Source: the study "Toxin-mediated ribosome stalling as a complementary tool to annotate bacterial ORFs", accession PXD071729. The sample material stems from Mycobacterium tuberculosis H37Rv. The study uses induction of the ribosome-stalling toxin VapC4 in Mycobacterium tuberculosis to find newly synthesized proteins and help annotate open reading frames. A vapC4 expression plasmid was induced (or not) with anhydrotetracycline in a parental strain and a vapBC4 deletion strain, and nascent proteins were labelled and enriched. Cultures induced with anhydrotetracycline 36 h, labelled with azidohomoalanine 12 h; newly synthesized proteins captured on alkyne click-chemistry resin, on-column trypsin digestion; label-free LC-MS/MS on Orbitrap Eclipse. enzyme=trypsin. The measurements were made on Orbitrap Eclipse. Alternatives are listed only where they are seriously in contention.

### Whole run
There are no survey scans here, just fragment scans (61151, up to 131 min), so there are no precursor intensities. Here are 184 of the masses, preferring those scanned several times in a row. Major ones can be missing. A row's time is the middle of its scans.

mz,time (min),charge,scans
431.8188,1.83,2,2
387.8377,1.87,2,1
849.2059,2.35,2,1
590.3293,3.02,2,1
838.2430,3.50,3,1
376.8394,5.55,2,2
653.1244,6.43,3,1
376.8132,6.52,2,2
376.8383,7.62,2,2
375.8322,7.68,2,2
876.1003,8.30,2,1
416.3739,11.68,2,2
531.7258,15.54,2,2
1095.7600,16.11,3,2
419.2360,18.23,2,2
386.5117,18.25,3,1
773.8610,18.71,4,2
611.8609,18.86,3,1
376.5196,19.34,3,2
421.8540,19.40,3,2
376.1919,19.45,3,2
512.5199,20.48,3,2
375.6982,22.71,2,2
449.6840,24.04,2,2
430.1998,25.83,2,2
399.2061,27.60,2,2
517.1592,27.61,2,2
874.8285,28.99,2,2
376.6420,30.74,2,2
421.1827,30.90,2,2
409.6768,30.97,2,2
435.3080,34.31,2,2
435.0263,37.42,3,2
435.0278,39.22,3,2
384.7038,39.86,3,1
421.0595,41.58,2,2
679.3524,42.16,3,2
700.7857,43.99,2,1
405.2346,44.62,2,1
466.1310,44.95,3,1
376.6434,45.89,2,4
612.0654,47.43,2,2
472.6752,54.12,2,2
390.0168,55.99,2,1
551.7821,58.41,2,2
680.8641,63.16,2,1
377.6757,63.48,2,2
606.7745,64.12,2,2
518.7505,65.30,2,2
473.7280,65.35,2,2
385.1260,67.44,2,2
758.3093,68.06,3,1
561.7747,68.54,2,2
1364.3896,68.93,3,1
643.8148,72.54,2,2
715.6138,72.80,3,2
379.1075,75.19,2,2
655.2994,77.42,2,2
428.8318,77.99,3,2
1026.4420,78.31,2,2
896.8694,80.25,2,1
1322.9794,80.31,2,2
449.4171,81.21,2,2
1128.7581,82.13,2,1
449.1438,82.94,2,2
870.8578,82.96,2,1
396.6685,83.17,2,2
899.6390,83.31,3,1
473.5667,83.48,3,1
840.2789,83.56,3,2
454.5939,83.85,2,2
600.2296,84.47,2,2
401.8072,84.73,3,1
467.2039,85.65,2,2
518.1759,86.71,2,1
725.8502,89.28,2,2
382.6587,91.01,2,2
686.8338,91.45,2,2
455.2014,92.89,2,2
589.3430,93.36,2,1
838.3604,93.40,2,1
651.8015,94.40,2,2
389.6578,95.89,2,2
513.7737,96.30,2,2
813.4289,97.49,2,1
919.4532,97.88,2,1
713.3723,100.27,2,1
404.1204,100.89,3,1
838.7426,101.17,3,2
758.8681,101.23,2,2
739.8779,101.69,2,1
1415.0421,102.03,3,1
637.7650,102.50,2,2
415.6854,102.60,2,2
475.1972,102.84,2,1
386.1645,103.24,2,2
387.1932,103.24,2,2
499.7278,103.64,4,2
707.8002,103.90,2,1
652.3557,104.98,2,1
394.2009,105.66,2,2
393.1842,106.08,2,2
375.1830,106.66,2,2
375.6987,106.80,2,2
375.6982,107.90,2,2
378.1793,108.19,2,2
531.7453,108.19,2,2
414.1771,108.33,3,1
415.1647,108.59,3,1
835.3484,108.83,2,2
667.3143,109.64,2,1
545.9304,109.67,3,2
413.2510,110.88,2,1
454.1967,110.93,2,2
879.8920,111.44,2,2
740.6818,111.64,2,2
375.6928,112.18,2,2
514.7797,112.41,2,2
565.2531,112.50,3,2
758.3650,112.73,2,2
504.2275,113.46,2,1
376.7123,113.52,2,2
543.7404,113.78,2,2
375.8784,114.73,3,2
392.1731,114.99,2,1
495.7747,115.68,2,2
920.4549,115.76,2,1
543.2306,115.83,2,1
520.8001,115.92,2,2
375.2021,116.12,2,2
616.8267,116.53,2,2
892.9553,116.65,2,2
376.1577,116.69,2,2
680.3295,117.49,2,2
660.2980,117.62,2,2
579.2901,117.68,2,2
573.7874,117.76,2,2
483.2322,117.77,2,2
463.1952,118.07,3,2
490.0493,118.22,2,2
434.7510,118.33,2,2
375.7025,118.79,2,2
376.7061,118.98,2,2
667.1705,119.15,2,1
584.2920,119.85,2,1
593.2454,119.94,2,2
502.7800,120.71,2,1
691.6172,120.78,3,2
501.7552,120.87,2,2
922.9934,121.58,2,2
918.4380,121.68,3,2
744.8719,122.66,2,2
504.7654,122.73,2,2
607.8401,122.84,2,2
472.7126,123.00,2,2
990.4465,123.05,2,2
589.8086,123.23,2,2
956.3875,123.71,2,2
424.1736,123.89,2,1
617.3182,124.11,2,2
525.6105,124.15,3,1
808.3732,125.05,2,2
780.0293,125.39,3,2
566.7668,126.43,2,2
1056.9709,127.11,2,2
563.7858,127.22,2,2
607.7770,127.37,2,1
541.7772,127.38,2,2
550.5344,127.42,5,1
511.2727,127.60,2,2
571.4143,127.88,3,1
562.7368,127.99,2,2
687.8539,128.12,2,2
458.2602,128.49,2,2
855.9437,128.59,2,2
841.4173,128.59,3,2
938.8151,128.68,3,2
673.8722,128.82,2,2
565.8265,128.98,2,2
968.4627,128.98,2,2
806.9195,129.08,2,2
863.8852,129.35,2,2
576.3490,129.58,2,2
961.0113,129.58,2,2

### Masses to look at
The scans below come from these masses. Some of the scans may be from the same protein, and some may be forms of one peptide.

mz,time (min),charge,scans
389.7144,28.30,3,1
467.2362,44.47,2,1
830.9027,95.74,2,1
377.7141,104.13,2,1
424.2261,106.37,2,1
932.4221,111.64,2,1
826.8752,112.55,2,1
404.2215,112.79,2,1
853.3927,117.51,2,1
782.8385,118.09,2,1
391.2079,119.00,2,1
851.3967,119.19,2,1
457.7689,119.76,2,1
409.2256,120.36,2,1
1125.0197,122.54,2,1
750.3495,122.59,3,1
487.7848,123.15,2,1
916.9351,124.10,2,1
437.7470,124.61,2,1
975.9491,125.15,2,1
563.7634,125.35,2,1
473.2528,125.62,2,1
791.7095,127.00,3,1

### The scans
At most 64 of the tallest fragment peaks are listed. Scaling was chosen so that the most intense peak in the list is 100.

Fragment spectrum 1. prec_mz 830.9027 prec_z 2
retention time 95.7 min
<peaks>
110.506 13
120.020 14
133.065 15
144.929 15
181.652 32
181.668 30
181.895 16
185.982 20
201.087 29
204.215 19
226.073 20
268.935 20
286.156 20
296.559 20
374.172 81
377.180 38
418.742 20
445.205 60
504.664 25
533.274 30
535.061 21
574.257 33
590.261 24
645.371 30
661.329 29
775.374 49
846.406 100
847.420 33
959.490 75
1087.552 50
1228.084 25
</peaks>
Top candidate: [-17.0265]-QYVAEQLANQGVSDR [very high]
Protein: Possible conserved protein CpsA (cpsA, O06347)
Identified fragments: 201.087 (internal AE), 374.172 (b3+), 377.180 (y3+), 445.205 (b4+), 533.274 (y5+), 574.257 (b5+), 661.329 (y6+), 775.374 (y7+), 846.406 (y8+), 959.490 (y9+), 1087.552 (y10+)

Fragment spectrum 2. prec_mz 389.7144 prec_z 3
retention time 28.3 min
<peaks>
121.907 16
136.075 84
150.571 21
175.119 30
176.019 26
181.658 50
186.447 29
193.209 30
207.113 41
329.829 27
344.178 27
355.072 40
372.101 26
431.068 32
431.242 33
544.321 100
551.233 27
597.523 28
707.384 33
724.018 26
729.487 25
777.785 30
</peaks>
Top candidate: none found

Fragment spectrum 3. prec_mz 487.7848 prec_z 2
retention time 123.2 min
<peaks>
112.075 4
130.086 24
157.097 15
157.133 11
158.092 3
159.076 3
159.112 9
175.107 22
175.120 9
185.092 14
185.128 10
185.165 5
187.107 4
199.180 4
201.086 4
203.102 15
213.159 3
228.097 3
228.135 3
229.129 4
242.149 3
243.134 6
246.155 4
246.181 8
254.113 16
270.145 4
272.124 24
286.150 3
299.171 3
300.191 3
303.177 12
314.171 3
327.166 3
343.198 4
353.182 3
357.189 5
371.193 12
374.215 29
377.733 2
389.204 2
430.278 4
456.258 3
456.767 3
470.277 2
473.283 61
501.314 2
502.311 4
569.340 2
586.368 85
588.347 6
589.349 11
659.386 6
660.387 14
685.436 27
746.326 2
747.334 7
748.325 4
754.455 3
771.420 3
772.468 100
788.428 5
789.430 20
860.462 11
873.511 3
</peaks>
Top candidate: TTSVIVAGAR [very high]
Protein: Probable acetyl-CoA acetyltransferase (fadA4, P9WG69)
Identified fragments: 158.092 (y1-NH3+), 159.112 (internal SV-CO), 175.107 (a2+), 175.120 (y1+), 185.092 (b2-H2O+), 185.165 (internal VI-CO), 187.107 (internal SV), 203.102 (b2+), 213.159 (internal VI), 228.135 (internal VAG), 229.129 (y2-NH3+), 246.155 (y2+), 272.124 (b3-H2O+), 286.150 (y3-NH3+), 299.171 (internal VAGA), 300.191 (internal SVI), 303.177 (y3+), 357.189 (y4-NH3+), 371.193 (b4-H2O+), 374.215 (y4+), 377.733 (y8-H2O++), 389.204 (b4+), 456.258 (y5-NH3+), 473.283 (y5+), 569.340 (y6-NH3+), 586.368 (y6+), 685.436 (y7+), 754.455 (y8-H2O+), 772.468 (y8+), 873.511 (y9+)
Likely also present: LAEASAAIAR/2 at m/z 486.78, with 185.128 (b2+), 314.171 (b3+), 430.278 (y4+), 501.314 (y5+), 588.347 (y6+), 659.386 (y7+), 788.428 (y8+)

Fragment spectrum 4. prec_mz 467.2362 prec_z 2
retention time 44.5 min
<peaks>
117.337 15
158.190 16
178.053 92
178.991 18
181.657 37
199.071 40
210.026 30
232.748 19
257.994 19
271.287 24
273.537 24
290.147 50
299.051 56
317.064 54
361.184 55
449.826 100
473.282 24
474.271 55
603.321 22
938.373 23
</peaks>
Top candidate: no confident match

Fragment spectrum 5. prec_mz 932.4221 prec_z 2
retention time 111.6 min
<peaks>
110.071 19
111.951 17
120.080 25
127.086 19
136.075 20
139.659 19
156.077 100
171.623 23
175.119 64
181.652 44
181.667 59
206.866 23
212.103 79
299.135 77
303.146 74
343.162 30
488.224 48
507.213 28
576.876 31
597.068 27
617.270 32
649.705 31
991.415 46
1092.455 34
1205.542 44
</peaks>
Top candidate: PNSSTTALTGSTEEGQFH [very high]
Protein: Isocitrate lyase (icl, P9WKK7)
Identified fragments: 110.071 (imm(H)), 120.080 (imm(F)), 156.077 (y1+), 212.103 (b2+), 299.135 (b3+), 303.146 (y2+), 488.224 (y4+), 617.270 (y5+), 991.415 (y9+), 1092.455 (y10+), 1205.542 (y11+)

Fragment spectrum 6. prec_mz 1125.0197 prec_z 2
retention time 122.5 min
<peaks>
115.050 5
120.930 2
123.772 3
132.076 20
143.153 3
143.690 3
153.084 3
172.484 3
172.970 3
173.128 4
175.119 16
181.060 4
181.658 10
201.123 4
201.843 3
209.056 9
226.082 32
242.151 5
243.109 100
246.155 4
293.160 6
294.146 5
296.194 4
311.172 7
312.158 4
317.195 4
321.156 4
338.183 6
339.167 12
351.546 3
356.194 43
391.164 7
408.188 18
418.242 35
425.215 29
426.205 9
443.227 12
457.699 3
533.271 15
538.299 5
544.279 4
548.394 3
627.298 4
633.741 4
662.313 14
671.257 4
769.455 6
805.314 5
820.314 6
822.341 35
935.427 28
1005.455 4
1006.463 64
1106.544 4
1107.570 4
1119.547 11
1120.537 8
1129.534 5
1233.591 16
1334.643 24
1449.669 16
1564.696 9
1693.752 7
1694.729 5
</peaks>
Top candidate: NQISIEDDTNIALC[+57.0215]EDTAAR [very high]
Protein: Transketolase (tkt, P9WG25)
Identified fragments: 173.128 (internal IS-CO), 175.119 (y1+), 201.123 (internal IS), 226.082 (b2-NH3+), 242.151 (internal QI), 243.109 (b2+), 246.155 (y2+), 317.195 (y3+), 338.183 (b3-H2O+), 339.167 (b3-NH3+), 356.194 (b3+), 418.242 (y4+), 425.215 (b4-H2O+), 426.205 (b4-NH3+), 443.227 (b4+), 533.271 (y5+), 538.299 (b5-H2O+), 662.313 (y6+), 805.314 (y7-NH3+), 822.341 (y7+), 935.427 (y8+), 1006.463 (y9+), 1119.547 (y10+), 1233.591 (y11+), 1334.643 (y12+), 1449.669 (y13+), 1564.696 (y14+), 1693.752 (y15+)

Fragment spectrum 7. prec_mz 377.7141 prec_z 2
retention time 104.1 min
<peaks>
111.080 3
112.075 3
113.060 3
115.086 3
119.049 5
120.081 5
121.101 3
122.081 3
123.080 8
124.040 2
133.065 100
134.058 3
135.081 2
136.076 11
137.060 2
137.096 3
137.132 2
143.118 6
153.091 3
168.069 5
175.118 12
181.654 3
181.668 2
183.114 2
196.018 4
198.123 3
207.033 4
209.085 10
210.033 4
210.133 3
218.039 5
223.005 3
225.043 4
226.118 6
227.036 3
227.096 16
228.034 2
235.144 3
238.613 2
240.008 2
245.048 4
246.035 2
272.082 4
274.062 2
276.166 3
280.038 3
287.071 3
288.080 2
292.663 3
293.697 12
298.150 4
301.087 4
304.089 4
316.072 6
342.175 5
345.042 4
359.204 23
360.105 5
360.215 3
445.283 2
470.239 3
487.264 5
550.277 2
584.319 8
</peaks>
Top candidate: AVPQPSR [low]
Protein: Possible conserved protein CpsA (cpsA, O06347), if the peptide is right
Identified fragments: 143.118 (a2+), 175.118 (y1+), 292.663 (y5++), 342.175 (y3-NH3+), 359.204 (y3+), 470.239 (y4-NH3+), 487.264 (y4+), 584.319 (y5+)

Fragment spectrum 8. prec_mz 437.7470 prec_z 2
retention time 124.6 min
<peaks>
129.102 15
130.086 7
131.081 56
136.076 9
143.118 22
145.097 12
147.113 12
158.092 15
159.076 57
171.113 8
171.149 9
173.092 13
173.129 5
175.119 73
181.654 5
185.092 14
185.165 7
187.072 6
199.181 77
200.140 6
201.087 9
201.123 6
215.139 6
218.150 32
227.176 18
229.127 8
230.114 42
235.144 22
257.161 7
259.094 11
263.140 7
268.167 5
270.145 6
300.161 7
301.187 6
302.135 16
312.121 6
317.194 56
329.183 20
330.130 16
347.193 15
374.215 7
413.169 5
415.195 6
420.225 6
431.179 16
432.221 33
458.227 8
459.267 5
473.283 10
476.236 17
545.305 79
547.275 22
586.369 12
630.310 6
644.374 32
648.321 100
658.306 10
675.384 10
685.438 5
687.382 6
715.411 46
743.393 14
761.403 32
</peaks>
Top candidate: ILTAEEAK [very high]
Protein: ATP-dependent Clp protease proteolytic subunit 2 (clpP2, P9WPC3)
Identified fragments: 129.102 (y1-H2O+), 130.086 (y1-NH3+), 147.113 (y1+), 199.181 (a2+), 200.140 (y2-H2O+), 201.123 (y2-NH3+), 218.150 (y2+), 227.176 (b2+), 302.135 (internal TAE), 312.121 (internal AEE-H2O), 329.183 (y3-H2O+), 330.130 (internal AEE), 347.193 (y3+), 431.179 (internal TAEE), 458.227 (y4-H2O+), 476.236 (y4+), 547.275 (y5+), 630.310 (y6-H2O+), 648.321 (y6+), 743.393 (y7-H2O+), 761.403 (y7+)
Likely also present: SAAVLDAAR/2 at m/z 437.24, with 159.076 (b2+), 175.119 (y1+), 230.114 (b3+), 317.194 (y3+), 432.221 (y4+), 545.305 (y5+), 644.374 (y6+), 715.411 (y7+)

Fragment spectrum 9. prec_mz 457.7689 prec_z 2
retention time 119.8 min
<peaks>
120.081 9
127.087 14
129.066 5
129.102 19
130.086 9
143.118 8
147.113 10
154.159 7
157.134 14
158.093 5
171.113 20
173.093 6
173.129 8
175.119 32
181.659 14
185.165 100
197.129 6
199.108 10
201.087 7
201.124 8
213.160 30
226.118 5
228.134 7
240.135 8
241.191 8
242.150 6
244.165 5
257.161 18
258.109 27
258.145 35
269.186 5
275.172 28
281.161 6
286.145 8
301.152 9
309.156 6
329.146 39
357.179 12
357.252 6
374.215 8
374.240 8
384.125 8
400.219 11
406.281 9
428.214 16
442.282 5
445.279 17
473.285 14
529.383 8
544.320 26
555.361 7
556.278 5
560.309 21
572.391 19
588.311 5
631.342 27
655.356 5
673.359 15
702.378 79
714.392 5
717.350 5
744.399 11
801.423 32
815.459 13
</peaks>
Top candidate: VLAADAVQK [very high]
Protein: Transketolase (tkt, P9WG25)
Identified fragments: 129.102 (y1-H2O+), 130.086 (y1-NH3+), 147.113 (y1+), 185.165 (a2+), 213.160 (b2+), 257.161 (y2-H2O+), 258.109 (internal AAD), 258.145 (y2-NH3+), 275.172 (y2+), 329.146 (internal AADA), 357.179 (internal ADAV), 374.240 (y3+), 445.279 (y4+), 560.309 (y5+), 631.342 (y6+), 702.378 (y7+), 815.459 (y8+)
Likely also present: LGAEAVAQR/2 at m/z 457.76, with 171.113 (b2+), 175.119 (y1+), 242.150 (b3+), 374.215 (y3+), 473.285 (y4+), 544.320 (y5+), 744.399 (y7+), 801.423 (y8+)

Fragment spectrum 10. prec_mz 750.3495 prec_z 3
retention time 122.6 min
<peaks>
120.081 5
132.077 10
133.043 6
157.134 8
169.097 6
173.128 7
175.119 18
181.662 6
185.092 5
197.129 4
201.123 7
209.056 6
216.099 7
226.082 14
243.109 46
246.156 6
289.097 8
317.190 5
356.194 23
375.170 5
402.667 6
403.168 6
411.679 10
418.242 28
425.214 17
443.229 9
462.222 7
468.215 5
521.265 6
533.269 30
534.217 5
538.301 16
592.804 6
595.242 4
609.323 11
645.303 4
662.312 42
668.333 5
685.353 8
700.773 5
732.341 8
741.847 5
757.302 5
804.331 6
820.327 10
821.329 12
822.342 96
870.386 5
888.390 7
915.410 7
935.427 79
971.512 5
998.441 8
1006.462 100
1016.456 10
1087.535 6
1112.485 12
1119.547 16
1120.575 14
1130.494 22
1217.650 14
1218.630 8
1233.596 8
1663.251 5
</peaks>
Same neutral mass as scan 6, at another charge and at about the same time. Shared peaks include that scan's y4+, y5+, y6+, y7+, y8+, y9+, y10+ and y11+.
Top candidate: NQISIEDDTNIALC[+57.0215]EDTAAR [very high]
Protein: Transketolase (tkt, P9WG25)
Identified fragments: 133.043 (imm(C(cam))), 173.128 (internal IS-CO), 175.119 (y1+), 201.123 (internal IS), 216.099 (internal TN), 226.082 (b2-NH3+), 243.109 (b2+), 246.156 (y2+), 317.190 (y3+), 356.194 (b3+), 402.667 (y7-H2O++), 403.168 (internal LC[+57.0215]E), 411.679 (y7++), 418.242 (y4+), 425.214 (b4-H2O+), 443.229 (b4+), 468.215 (y8++), 533.269 (y5+), 538.301 (b5-H2O+), 662.312 (y6+), 668.333 (b6-NH3+), 685.353 (b6+), 804.331 (y7-H2O+), 822.342 (y7+), 915.410 (b8+), 935.427 (y8+), 998.441 (b9-H2O+), 1006.462 (y9+), 1016.456 (b9+), 1112.485 (b10-H2O+), 1119.547 (y10+), 1130.494 (b10+), 1233.596 (y11+)

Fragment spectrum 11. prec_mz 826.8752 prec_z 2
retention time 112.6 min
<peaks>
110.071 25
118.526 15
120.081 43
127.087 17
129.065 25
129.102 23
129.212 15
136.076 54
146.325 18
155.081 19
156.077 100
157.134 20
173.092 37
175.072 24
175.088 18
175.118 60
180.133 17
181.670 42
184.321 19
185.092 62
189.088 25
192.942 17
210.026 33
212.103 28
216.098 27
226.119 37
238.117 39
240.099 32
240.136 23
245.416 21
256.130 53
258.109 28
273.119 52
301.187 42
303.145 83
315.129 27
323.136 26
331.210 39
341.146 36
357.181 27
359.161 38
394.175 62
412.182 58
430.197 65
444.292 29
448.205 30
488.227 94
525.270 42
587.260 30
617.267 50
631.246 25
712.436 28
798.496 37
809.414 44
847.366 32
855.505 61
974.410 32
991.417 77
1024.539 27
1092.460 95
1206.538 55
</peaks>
Relative to scan 5, the neutral mass is about 211.09 Da lighter. Recurring here: that scan's y1+, y2+, y4+, y5+, y9+ and y10+.
Top candidate: SSTTALTGSTEEGQFH [very high]
Protein: Isocitrate lyase (icl, P9WKK7)
Identified fragments: 110.071 (imm(H)), 120.081 (imm(F)), 156.077 (y1+), 175.072 (b2+), 258.109 (b3-H2O+), 303.145 (y2+), 315.129 (internal EGQ), 359.161 (b4-H2O+), 430.197 (b5-H2O+), 448.205 (b5+), 488.227 (y4+), 617.267 (y5+), 847.366 (y7+), 991.417 (y9+), 1092.460 (y10+)

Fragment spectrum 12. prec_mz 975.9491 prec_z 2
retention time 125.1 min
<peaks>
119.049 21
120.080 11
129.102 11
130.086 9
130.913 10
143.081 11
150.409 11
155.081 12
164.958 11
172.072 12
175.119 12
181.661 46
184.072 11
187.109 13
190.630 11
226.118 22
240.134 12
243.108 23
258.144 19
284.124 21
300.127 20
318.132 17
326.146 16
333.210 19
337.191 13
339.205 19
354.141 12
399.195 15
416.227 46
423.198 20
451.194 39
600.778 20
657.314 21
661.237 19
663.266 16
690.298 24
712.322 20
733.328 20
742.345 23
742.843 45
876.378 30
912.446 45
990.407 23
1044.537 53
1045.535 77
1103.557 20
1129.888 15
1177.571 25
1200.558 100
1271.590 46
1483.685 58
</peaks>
Top candidate: NGAGPAPDAPLNWC[+57.0215]NPSGR [very high]
Protein: Glucanase (celA1, Q79G13)
Identified fragments: 155.081 (internal GP), 172.072 (b2+), 175.119 (y1+), 226.118 (internal AGP), 243.108 (b3+), 284.124 (internal APD), 300.127 (b4+), 399.195 (y4-NH3+), 416.227 (y4+), 451.194 (b6-NH3+), 600.778 (y10++), 663.266 (b8-NH3+), 690.298 (y6+), 733.328 (b9-H2O+), 742.345 (y13++), 876.378 (y7+), 990.407 (y8+), 1200.558 (y10+), 1271.590 (y11+), 1483.685 (y13+)

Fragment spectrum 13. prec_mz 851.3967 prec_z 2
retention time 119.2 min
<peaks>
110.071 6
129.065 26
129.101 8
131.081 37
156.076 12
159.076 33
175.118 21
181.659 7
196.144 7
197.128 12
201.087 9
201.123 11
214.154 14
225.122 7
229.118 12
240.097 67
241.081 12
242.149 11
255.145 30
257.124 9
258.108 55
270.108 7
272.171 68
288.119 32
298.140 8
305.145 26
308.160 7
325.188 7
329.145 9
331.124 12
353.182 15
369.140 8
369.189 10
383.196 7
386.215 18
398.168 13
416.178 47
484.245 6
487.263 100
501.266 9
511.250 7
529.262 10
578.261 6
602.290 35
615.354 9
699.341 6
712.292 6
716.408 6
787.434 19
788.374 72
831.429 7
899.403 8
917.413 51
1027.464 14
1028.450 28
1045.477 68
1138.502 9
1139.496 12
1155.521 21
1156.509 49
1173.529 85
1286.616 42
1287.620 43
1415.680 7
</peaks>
Top candidate: SAEQIQQEWDTNPR [very high]
Protein: Isocitrate lyase (icl, P9WKK7)
Identified fragments: 131.081 (a2+), 159.076 (b2+), 175.118 (y1+), 201.087 (internal AE), 214.154 (internal QI-CO), 240.097 (internal EQ-H2O), 242.149 (internal QI), 255.145 (y2-NH3+), 257.124 (internal QQ), 258.108 (internal EQ), 270.108 (b3-H2O+), 272.171 (y2+), 288.119 (b3+), 329.145 (internal AEQ), 331.124 (internal DTN), 369.189 (y3-NH3+), 386.215 (y3+), 398.168 (b4-H2O+), 416.178 (b4+), 487.263 (y4+), 501.266 (a5+), 511.250 (b5-H2O+), 529.262 (b5+), 578.261 (y9-H2O++), 602.290 (y5+), 788.374 (y6+), 899.403 (y7-H2O+), 917.413 (y7+), 1027.464 (y8-H2O+), 1028.450 (y8-NH3+), 1045.477 (y8+), 1155.521 (y9-H2O+), 1156.509 (y9-NH3+), 1173.529 (y9+), 1286.616 (y10+), 1287.620 (y10+ iso1)

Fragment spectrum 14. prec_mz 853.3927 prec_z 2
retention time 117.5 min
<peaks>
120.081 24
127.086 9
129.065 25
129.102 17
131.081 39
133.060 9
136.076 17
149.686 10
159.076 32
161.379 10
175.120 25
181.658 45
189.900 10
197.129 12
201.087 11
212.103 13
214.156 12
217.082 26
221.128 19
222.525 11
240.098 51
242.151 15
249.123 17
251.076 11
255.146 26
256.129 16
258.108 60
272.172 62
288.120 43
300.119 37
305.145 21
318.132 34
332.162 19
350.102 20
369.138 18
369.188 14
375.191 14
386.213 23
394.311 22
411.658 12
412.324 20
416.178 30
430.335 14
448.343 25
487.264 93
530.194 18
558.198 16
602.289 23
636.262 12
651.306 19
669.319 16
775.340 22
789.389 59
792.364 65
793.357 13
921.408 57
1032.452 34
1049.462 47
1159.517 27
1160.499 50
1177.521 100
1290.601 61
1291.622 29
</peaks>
Compared with scan 13, the neutral mass is about 3.99 Da heavier. The peaks in common include scan 13's b2+, b3+, b4+, y1+, y2+, y3+, y4+ and y5+. Shifted by that mass: scan 13's y6+ to 792.364, y7+ to 921.408, y8+ to 1049.462, y9+ to 1177.521, y10+ to 1290.601.
Top candidate: SAEQIQQEW[+3.9949]DTNPR [high]
Protein: Isocitrate lyase (icl, P9WKK7)
Identified fragments: 131.081 (a2+), 159.076 (b2+), 175.120 (y1+), 201.087 (internal AE), 212.103 (internal NP), 214.156 (internal QI-CO), 217.082 (internal DT), 240.098 (internal EQ-H2O), 242.151 (internal QI), 255.146 (y2-NH3+), 258.108 (internal EQ), 272.172 (y2+), 288.120 (b3+), 369.188 (y3-NH3+), 386.213 (y3+), 416.178 (b4+), 487.264 (y4+), 602.289 (y5+), 775.340 (y6-NH3+), 792.364 (y6+), 921.408 (y7+), 1032.452 (y8-NH3+), 1049.462 (y8+), 1159.517 (y9-H2O+), 1160.499 (y9-NH3+), 1177.521 (y9+), 1290.601 (y10+)

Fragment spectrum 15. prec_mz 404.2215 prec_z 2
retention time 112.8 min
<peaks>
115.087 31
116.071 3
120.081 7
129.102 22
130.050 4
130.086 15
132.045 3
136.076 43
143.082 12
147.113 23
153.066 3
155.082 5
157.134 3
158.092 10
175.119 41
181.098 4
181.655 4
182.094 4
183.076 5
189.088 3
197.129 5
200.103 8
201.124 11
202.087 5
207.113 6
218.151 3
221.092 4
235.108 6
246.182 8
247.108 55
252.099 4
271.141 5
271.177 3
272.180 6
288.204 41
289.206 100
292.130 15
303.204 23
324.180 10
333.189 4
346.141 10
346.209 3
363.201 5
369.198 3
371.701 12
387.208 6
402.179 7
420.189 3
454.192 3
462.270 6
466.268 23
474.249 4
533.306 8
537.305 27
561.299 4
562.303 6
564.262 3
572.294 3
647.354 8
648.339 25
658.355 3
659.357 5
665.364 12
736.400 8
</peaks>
Top candidate: AAQAYGVK [very high]
Protein: Conserved protein (Rv0580c, O53777)
Identified fragments: 115.087 (a2+), 129.102 (y1-H2O+), 130.086 (y1-NH3+), 136.076 (imm(Y)), 143.082 (b2+), 147.113 (y1+), 246.182 (y2+), 271.141 (b3+), 292.130 (internal AYG), 303.204 (y3+), 333.189 (y6++), 420.189 (internal QAYG), 466.268 (y4+), 537.305 (y5+), 648.339 (y6-NH3+), 665.364 (y6+), 736.400 (y7+)

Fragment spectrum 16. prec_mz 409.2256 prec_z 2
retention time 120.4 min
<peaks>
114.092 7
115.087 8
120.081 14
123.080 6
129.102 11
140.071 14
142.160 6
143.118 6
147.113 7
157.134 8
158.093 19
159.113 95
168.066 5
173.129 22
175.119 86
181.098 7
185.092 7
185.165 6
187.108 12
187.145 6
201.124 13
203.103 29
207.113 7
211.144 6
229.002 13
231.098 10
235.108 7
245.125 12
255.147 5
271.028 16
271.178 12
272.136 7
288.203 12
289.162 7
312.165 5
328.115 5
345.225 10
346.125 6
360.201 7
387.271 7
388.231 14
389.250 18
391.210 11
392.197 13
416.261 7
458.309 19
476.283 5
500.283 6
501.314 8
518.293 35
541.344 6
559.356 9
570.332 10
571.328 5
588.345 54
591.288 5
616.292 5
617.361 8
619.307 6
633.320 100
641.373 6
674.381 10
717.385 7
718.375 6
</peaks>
Top candidate: VAMRNAR [very low]; alternatively LDAELTR [very low]
Different peptides fit this precursor.
Protein: Copper-exporting P-type ATPase (ctpA, P9WPU1), if the peptide is right
Identified fragments, taking the likeliest candidate: 143.118 (a2+), 158.093 (y1-NH3+), 175.119 (y1+), 360.201 (y3+), 718.375 (y6+)
Likely also present: GSDTAVIR/2 at m/z 409.72, with 288.203 (y2+), 387.271 (y3+), 458.309 (y4+), 559.356 (y5+), 674.381 (y6+)

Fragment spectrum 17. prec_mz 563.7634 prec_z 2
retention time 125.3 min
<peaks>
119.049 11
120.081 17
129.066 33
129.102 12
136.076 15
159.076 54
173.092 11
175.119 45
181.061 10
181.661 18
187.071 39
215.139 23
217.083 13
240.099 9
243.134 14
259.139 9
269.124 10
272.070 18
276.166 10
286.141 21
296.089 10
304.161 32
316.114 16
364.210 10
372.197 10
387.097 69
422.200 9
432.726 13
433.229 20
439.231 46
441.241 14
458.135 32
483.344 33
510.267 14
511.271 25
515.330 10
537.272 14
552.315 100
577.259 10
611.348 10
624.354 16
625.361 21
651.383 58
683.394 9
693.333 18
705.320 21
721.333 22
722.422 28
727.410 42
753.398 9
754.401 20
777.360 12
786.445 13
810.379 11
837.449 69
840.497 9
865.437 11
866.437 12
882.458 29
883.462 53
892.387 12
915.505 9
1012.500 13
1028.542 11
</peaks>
Top candidate: EC[+57.0215]DAVLYTR [very high]
Protein: Glutamine--fructose-6-phosphate aminotransferase [isomerizing] (glmS, P9WN49)
Identified fragments: 136.076 (imm(Y)), 175.119 (y1+), 259.139 (y2-NH3+), 272.070 (b2-H2O+), 276.166 (y2+), 286.141 (internal DAV), 387.097 (b3-H2O+), 422.200 (y3-NH3+), 439.231 (y3+), 458.135 (b4-H2O+), 552.315 (y4+), 651.383 (y5+), 722.422 (y6+), 837.449 (y7+)

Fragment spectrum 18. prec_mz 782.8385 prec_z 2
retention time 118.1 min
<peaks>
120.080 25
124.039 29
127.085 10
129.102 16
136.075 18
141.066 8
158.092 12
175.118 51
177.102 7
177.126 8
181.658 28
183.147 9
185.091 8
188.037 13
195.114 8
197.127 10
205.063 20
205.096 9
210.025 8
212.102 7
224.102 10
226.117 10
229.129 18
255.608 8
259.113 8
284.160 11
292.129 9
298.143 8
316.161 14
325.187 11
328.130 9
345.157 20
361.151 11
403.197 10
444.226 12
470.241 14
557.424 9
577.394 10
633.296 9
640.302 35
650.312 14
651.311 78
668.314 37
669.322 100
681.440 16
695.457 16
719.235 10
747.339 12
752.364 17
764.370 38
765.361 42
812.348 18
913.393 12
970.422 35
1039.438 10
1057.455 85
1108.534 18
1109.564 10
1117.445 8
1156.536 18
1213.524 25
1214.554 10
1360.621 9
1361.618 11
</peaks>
Top candidate: GM[+15.9949]FGVSGTGDTSGYGR [very high]
Protein: NADH-quinone oxidoreductase subunit C (nuoC, P9WJH3)
Identified fragments: 120.080 (imm(F)), 136.075 (imm(Y)), 141.066 (b2-CH4SO+), 158.092 (y1-NH3+), 175.118 (y1+), 205.063 (b2+), 345.157 (b4-CH4SO+), 640.302 (y6+), 812.348 (y8+), 913.393 (y9+), 970.422 (y10+), 1039.438 (y11-H2O+), 1057.455 (y11+), 1156.536 (y12+), 1213.524 (y13+), 1360.621 (y14+), 1361.618 (y14+ iso1)

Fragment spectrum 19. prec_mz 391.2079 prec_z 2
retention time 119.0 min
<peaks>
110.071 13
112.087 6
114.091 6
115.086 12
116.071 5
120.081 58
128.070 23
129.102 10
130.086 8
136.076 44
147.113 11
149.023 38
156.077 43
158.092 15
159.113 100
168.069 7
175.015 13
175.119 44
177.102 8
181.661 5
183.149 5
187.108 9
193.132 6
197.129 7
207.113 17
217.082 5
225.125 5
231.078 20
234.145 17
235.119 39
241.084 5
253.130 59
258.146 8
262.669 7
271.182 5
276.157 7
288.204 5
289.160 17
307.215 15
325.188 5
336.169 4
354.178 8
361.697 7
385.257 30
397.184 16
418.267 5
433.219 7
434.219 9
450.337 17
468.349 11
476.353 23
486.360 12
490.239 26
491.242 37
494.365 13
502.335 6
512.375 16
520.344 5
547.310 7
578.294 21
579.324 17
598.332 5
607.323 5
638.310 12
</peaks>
Top candidate: AYEALSK [moderate]; alternatively AYTAVEK [very low]
Different peptides fit this precursor.
Protein: Tetracenpmycin polyketide synthesis 8-o-methyltransferase (tcmO, A0A654ZTH5), if the peptide is right
Identified fragments, taking the likeliest candidate: 129.102 (y1-H2O+), 130.086 (y1-NH3+), 136.076 (imm(Y)), 147.113 (y1+), 207.113 (a2+), 234.145 (y2+), 418.267 (y4+), 547.310 (y5+)

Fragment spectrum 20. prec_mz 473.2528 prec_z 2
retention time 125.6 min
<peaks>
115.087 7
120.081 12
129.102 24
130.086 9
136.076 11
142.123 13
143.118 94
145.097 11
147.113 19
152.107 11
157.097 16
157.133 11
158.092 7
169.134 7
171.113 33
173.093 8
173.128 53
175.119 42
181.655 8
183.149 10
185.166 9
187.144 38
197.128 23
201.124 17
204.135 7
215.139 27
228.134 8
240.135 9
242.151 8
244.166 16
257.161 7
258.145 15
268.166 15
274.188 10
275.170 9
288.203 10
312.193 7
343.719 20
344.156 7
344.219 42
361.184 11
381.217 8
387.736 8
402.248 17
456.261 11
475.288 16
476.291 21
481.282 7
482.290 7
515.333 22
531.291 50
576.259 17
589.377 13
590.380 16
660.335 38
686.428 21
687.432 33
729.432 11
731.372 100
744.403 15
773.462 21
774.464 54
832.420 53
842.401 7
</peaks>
Top candidate: LTAEGLGER [high]
Protein: Tetracenpmycin polyketide synthesis 8-o-methyltransferase (tcmO, A0A654ZTH5)
Identified fragments: 158.092 (y1-NH3+), 175.119 (y1+), 187.144 (a2+), 197.128 (b2-H2O+), 215.139 (b2+), 228.134 (internal GLG), 268.166 (b3-H2O+), 344.156 (y3-NH3+), 361.184 (y3+), 456.261 (y4-H2O+), 531.291 (y5+), 660.335 (y6+), 731.372 (y7+), 832.420 (y8+)

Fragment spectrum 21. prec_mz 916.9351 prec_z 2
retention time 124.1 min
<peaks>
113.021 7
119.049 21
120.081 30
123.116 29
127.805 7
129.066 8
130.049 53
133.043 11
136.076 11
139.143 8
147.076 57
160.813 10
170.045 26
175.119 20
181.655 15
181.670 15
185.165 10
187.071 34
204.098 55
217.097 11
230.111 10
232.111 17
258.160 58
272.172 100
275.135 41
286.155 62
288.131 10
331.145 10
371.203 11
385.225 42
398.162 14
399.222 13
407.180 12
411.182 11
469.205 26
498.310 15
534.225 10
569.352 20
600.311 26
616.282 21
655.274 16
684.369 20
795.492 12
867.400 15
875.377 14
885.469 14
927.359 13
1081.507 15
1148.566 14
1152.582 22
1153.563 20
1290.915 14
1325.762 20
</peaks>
Top candidate: WVVLADPEGNAFC[+57.0215]VAGQ [very high]
Protein: Conserved protein (Rv0801, O06633)
Identified fragments: 120.081 (imm(F)), 129.066 (y1-H2O+), 130.049 (y1-NH3+), 133.043 (imm(C(cam))), 147.076 (y1+), 187.071 (y2-NH3+), 204.098 (y2+), 258.160 (a2+), 275.135 (y3+), 286.155 (b2+), 331.145 (internal C[+57.0215]VA), 385.225 (b3+), 399.222 (internal VLAD), 469.205 (internal PEGNA), 498.310 (b4+), 534.225 (y5+), 569.352 (b5+), 684.369 (b6+), 1152.582 (b11+)

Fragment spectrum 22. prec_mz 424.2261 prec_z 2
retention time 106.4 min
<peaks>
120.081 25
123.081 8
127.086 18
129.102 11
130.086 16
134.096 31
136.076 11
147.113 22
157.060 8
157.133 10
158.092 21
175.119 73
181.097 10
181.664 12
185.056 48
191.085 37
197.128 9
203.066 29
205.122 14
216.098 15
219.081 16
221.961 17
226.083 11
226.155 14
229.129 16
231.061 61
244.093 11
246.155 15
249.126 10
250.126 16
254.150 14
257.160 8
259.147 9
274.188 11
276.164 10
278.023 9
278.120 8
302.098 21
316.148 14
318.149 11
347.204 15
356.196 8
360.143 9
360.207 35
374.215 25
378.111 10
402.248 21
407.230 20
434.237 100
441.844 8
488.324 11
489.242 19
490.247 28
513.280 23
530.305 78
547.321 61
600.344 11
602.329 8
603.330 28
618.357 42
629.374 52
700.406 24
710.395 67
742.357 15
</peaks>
Top candidate: M[+15.9949]AVQQVR [very high]
Protein: Isocitrate lyase (icl, P9WKK7)
Identified fragments: 158.092 (y1-NH3+), 175.119 (y1+), 191.085 (a2+), 219.081 (b2+), 254.150 (b3-CH4SO+), 257.160 (y2-NH3+), 274.188 (y2+), 318.149 (b3+), 356.196 (internal VQQ), 402.248 (y3+), 513.280 (y4-NH3+), 530.305 (y4+), 629.374 (y5+), 700.406 (y6+)

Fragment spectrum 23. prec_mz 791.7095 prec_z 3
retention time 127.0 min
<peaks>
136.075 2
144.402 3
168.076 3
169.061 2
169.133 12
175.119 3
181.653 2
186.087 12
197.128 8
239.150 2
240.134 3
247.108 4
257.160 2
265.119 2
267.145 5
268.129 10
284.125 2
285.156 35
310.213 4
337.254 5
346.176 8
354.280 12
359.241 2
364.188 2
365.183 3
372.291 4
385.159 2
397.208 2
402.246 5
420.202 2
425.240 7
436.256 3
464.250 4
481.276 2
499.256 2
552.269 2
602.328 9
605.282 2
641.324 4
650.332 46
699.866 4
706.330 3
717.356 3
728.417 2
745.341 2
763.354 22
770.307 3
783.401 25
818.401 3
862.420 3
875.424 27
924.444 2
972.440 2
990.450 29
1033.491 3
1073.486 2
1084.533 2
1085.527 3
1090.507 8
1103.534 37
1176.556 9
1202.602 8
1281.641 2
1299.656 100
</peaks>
Top candidate: YTVYPGELSSSVGGNVGTNAGGMR [high]
Protein: Uncharacterized FAD-linked oxidoreductase Rv2280 (Rv2280, P9WIT1)
Identified fragments: 136.075 (imm(Y)), 175.119 (y1+), 247.108 (b2-H2O+), 265.119 (b2+), 346.176 (b3-H2O+), 364.188 (b3+), 420.202 (y4+), 605.282 (y6+), 706.330 (y7+), 745.341 (y8-H2O+), 763.354 (y8+), 862.420 (y9+), 1033.491 (y11+), 1073.486 (y12-NH3+), 1090.507 (y12+)
Likely also present: QGVPVLDGTDAEGVAR/2 at m/z 792.41, with 186.087 (b2+), 285.156 (b3+), 402.246 (y4+), 481.276 (b5+), 602.328 (y6+), 717.356 (y7+), 818.401 (y8+), 875.424 (y9+), 990.450 (y10+), 1103.534 (y11+), 1202.602 (y12+), 1299.656 (y13+)

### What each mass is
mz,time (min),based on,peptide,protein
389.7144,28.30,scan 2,unassigned,-
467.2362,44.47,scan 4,unassigned,-
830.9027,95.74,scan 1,[-17.0265]-QYVAEQLANQGVSDR,cpsA
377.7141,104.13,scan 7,AVPQPSR (uncertain),"cpsA, if the peptide is right"
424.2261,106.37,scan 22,M[+15.9949]AVQQVR,icl
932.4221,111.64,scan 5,PNSSTTALTGSTEEGQFH,icl
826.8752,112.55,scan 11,SSTTALTGSTEEGQFH,icl
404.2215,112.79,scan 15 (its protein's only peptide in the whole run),AAQAYGVK,Conserved protein (O53777) (rests on one peptide)
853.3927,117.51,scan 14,SAEQIQQEW[+3.9949]DTNPR,icl
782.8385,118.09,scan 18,GM[+15.9949]FGVSGTGDTSGYGR,nuoC
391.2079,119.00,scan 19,AYEALSK (uncertain),"tcmO, if the peptide is right"
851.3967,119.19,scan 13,SAEQIQQEWDTNPR,icl
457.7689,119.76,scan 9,VLAADAVQK,tkt
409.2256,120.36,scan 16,VAMRNAR (only a guess),"ctpA, if the peptide is right"
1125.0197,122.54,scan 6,NQISIEDDTNIALC[+57.0215]EDTAAR,tkt
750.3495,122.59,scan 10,NQISIEDDTNIALC[+57.0215]EDTAAR,tkt
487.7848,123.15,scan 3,TTSVIVAGAR,fadA4
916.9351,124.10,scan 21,WVVLADPEGNAFC[+57.0215]VAGQ,Conserved protein (O06633)
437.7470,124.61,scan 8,ILTAEEAK,clpP2
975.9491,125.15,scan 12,NGAGPAPDAPLNWC[+57.0215]NPSGR,celA1
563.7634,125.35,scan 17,EC[+57.0215]DAVLYTR,glmS
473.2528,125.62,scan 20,LTAEGLGER,tcmO
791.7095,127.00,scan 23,YTVYPGELSSSVGGNVGTNAGGMR,Rv2280

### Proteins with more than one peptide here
- Scans 5, 11, 13, 14 and 22: 4 peptides of Isocitrate lyase (icl, P9WKK7). These scans cover residues 9-22, 76-82 and 411-428 of its 428 residues.
- Scans 6, 9 and 10: 2 peptides of Transketolase (tkt, P9WG25). These scans cover residues 32-40 and 207-226 of its 700 residues.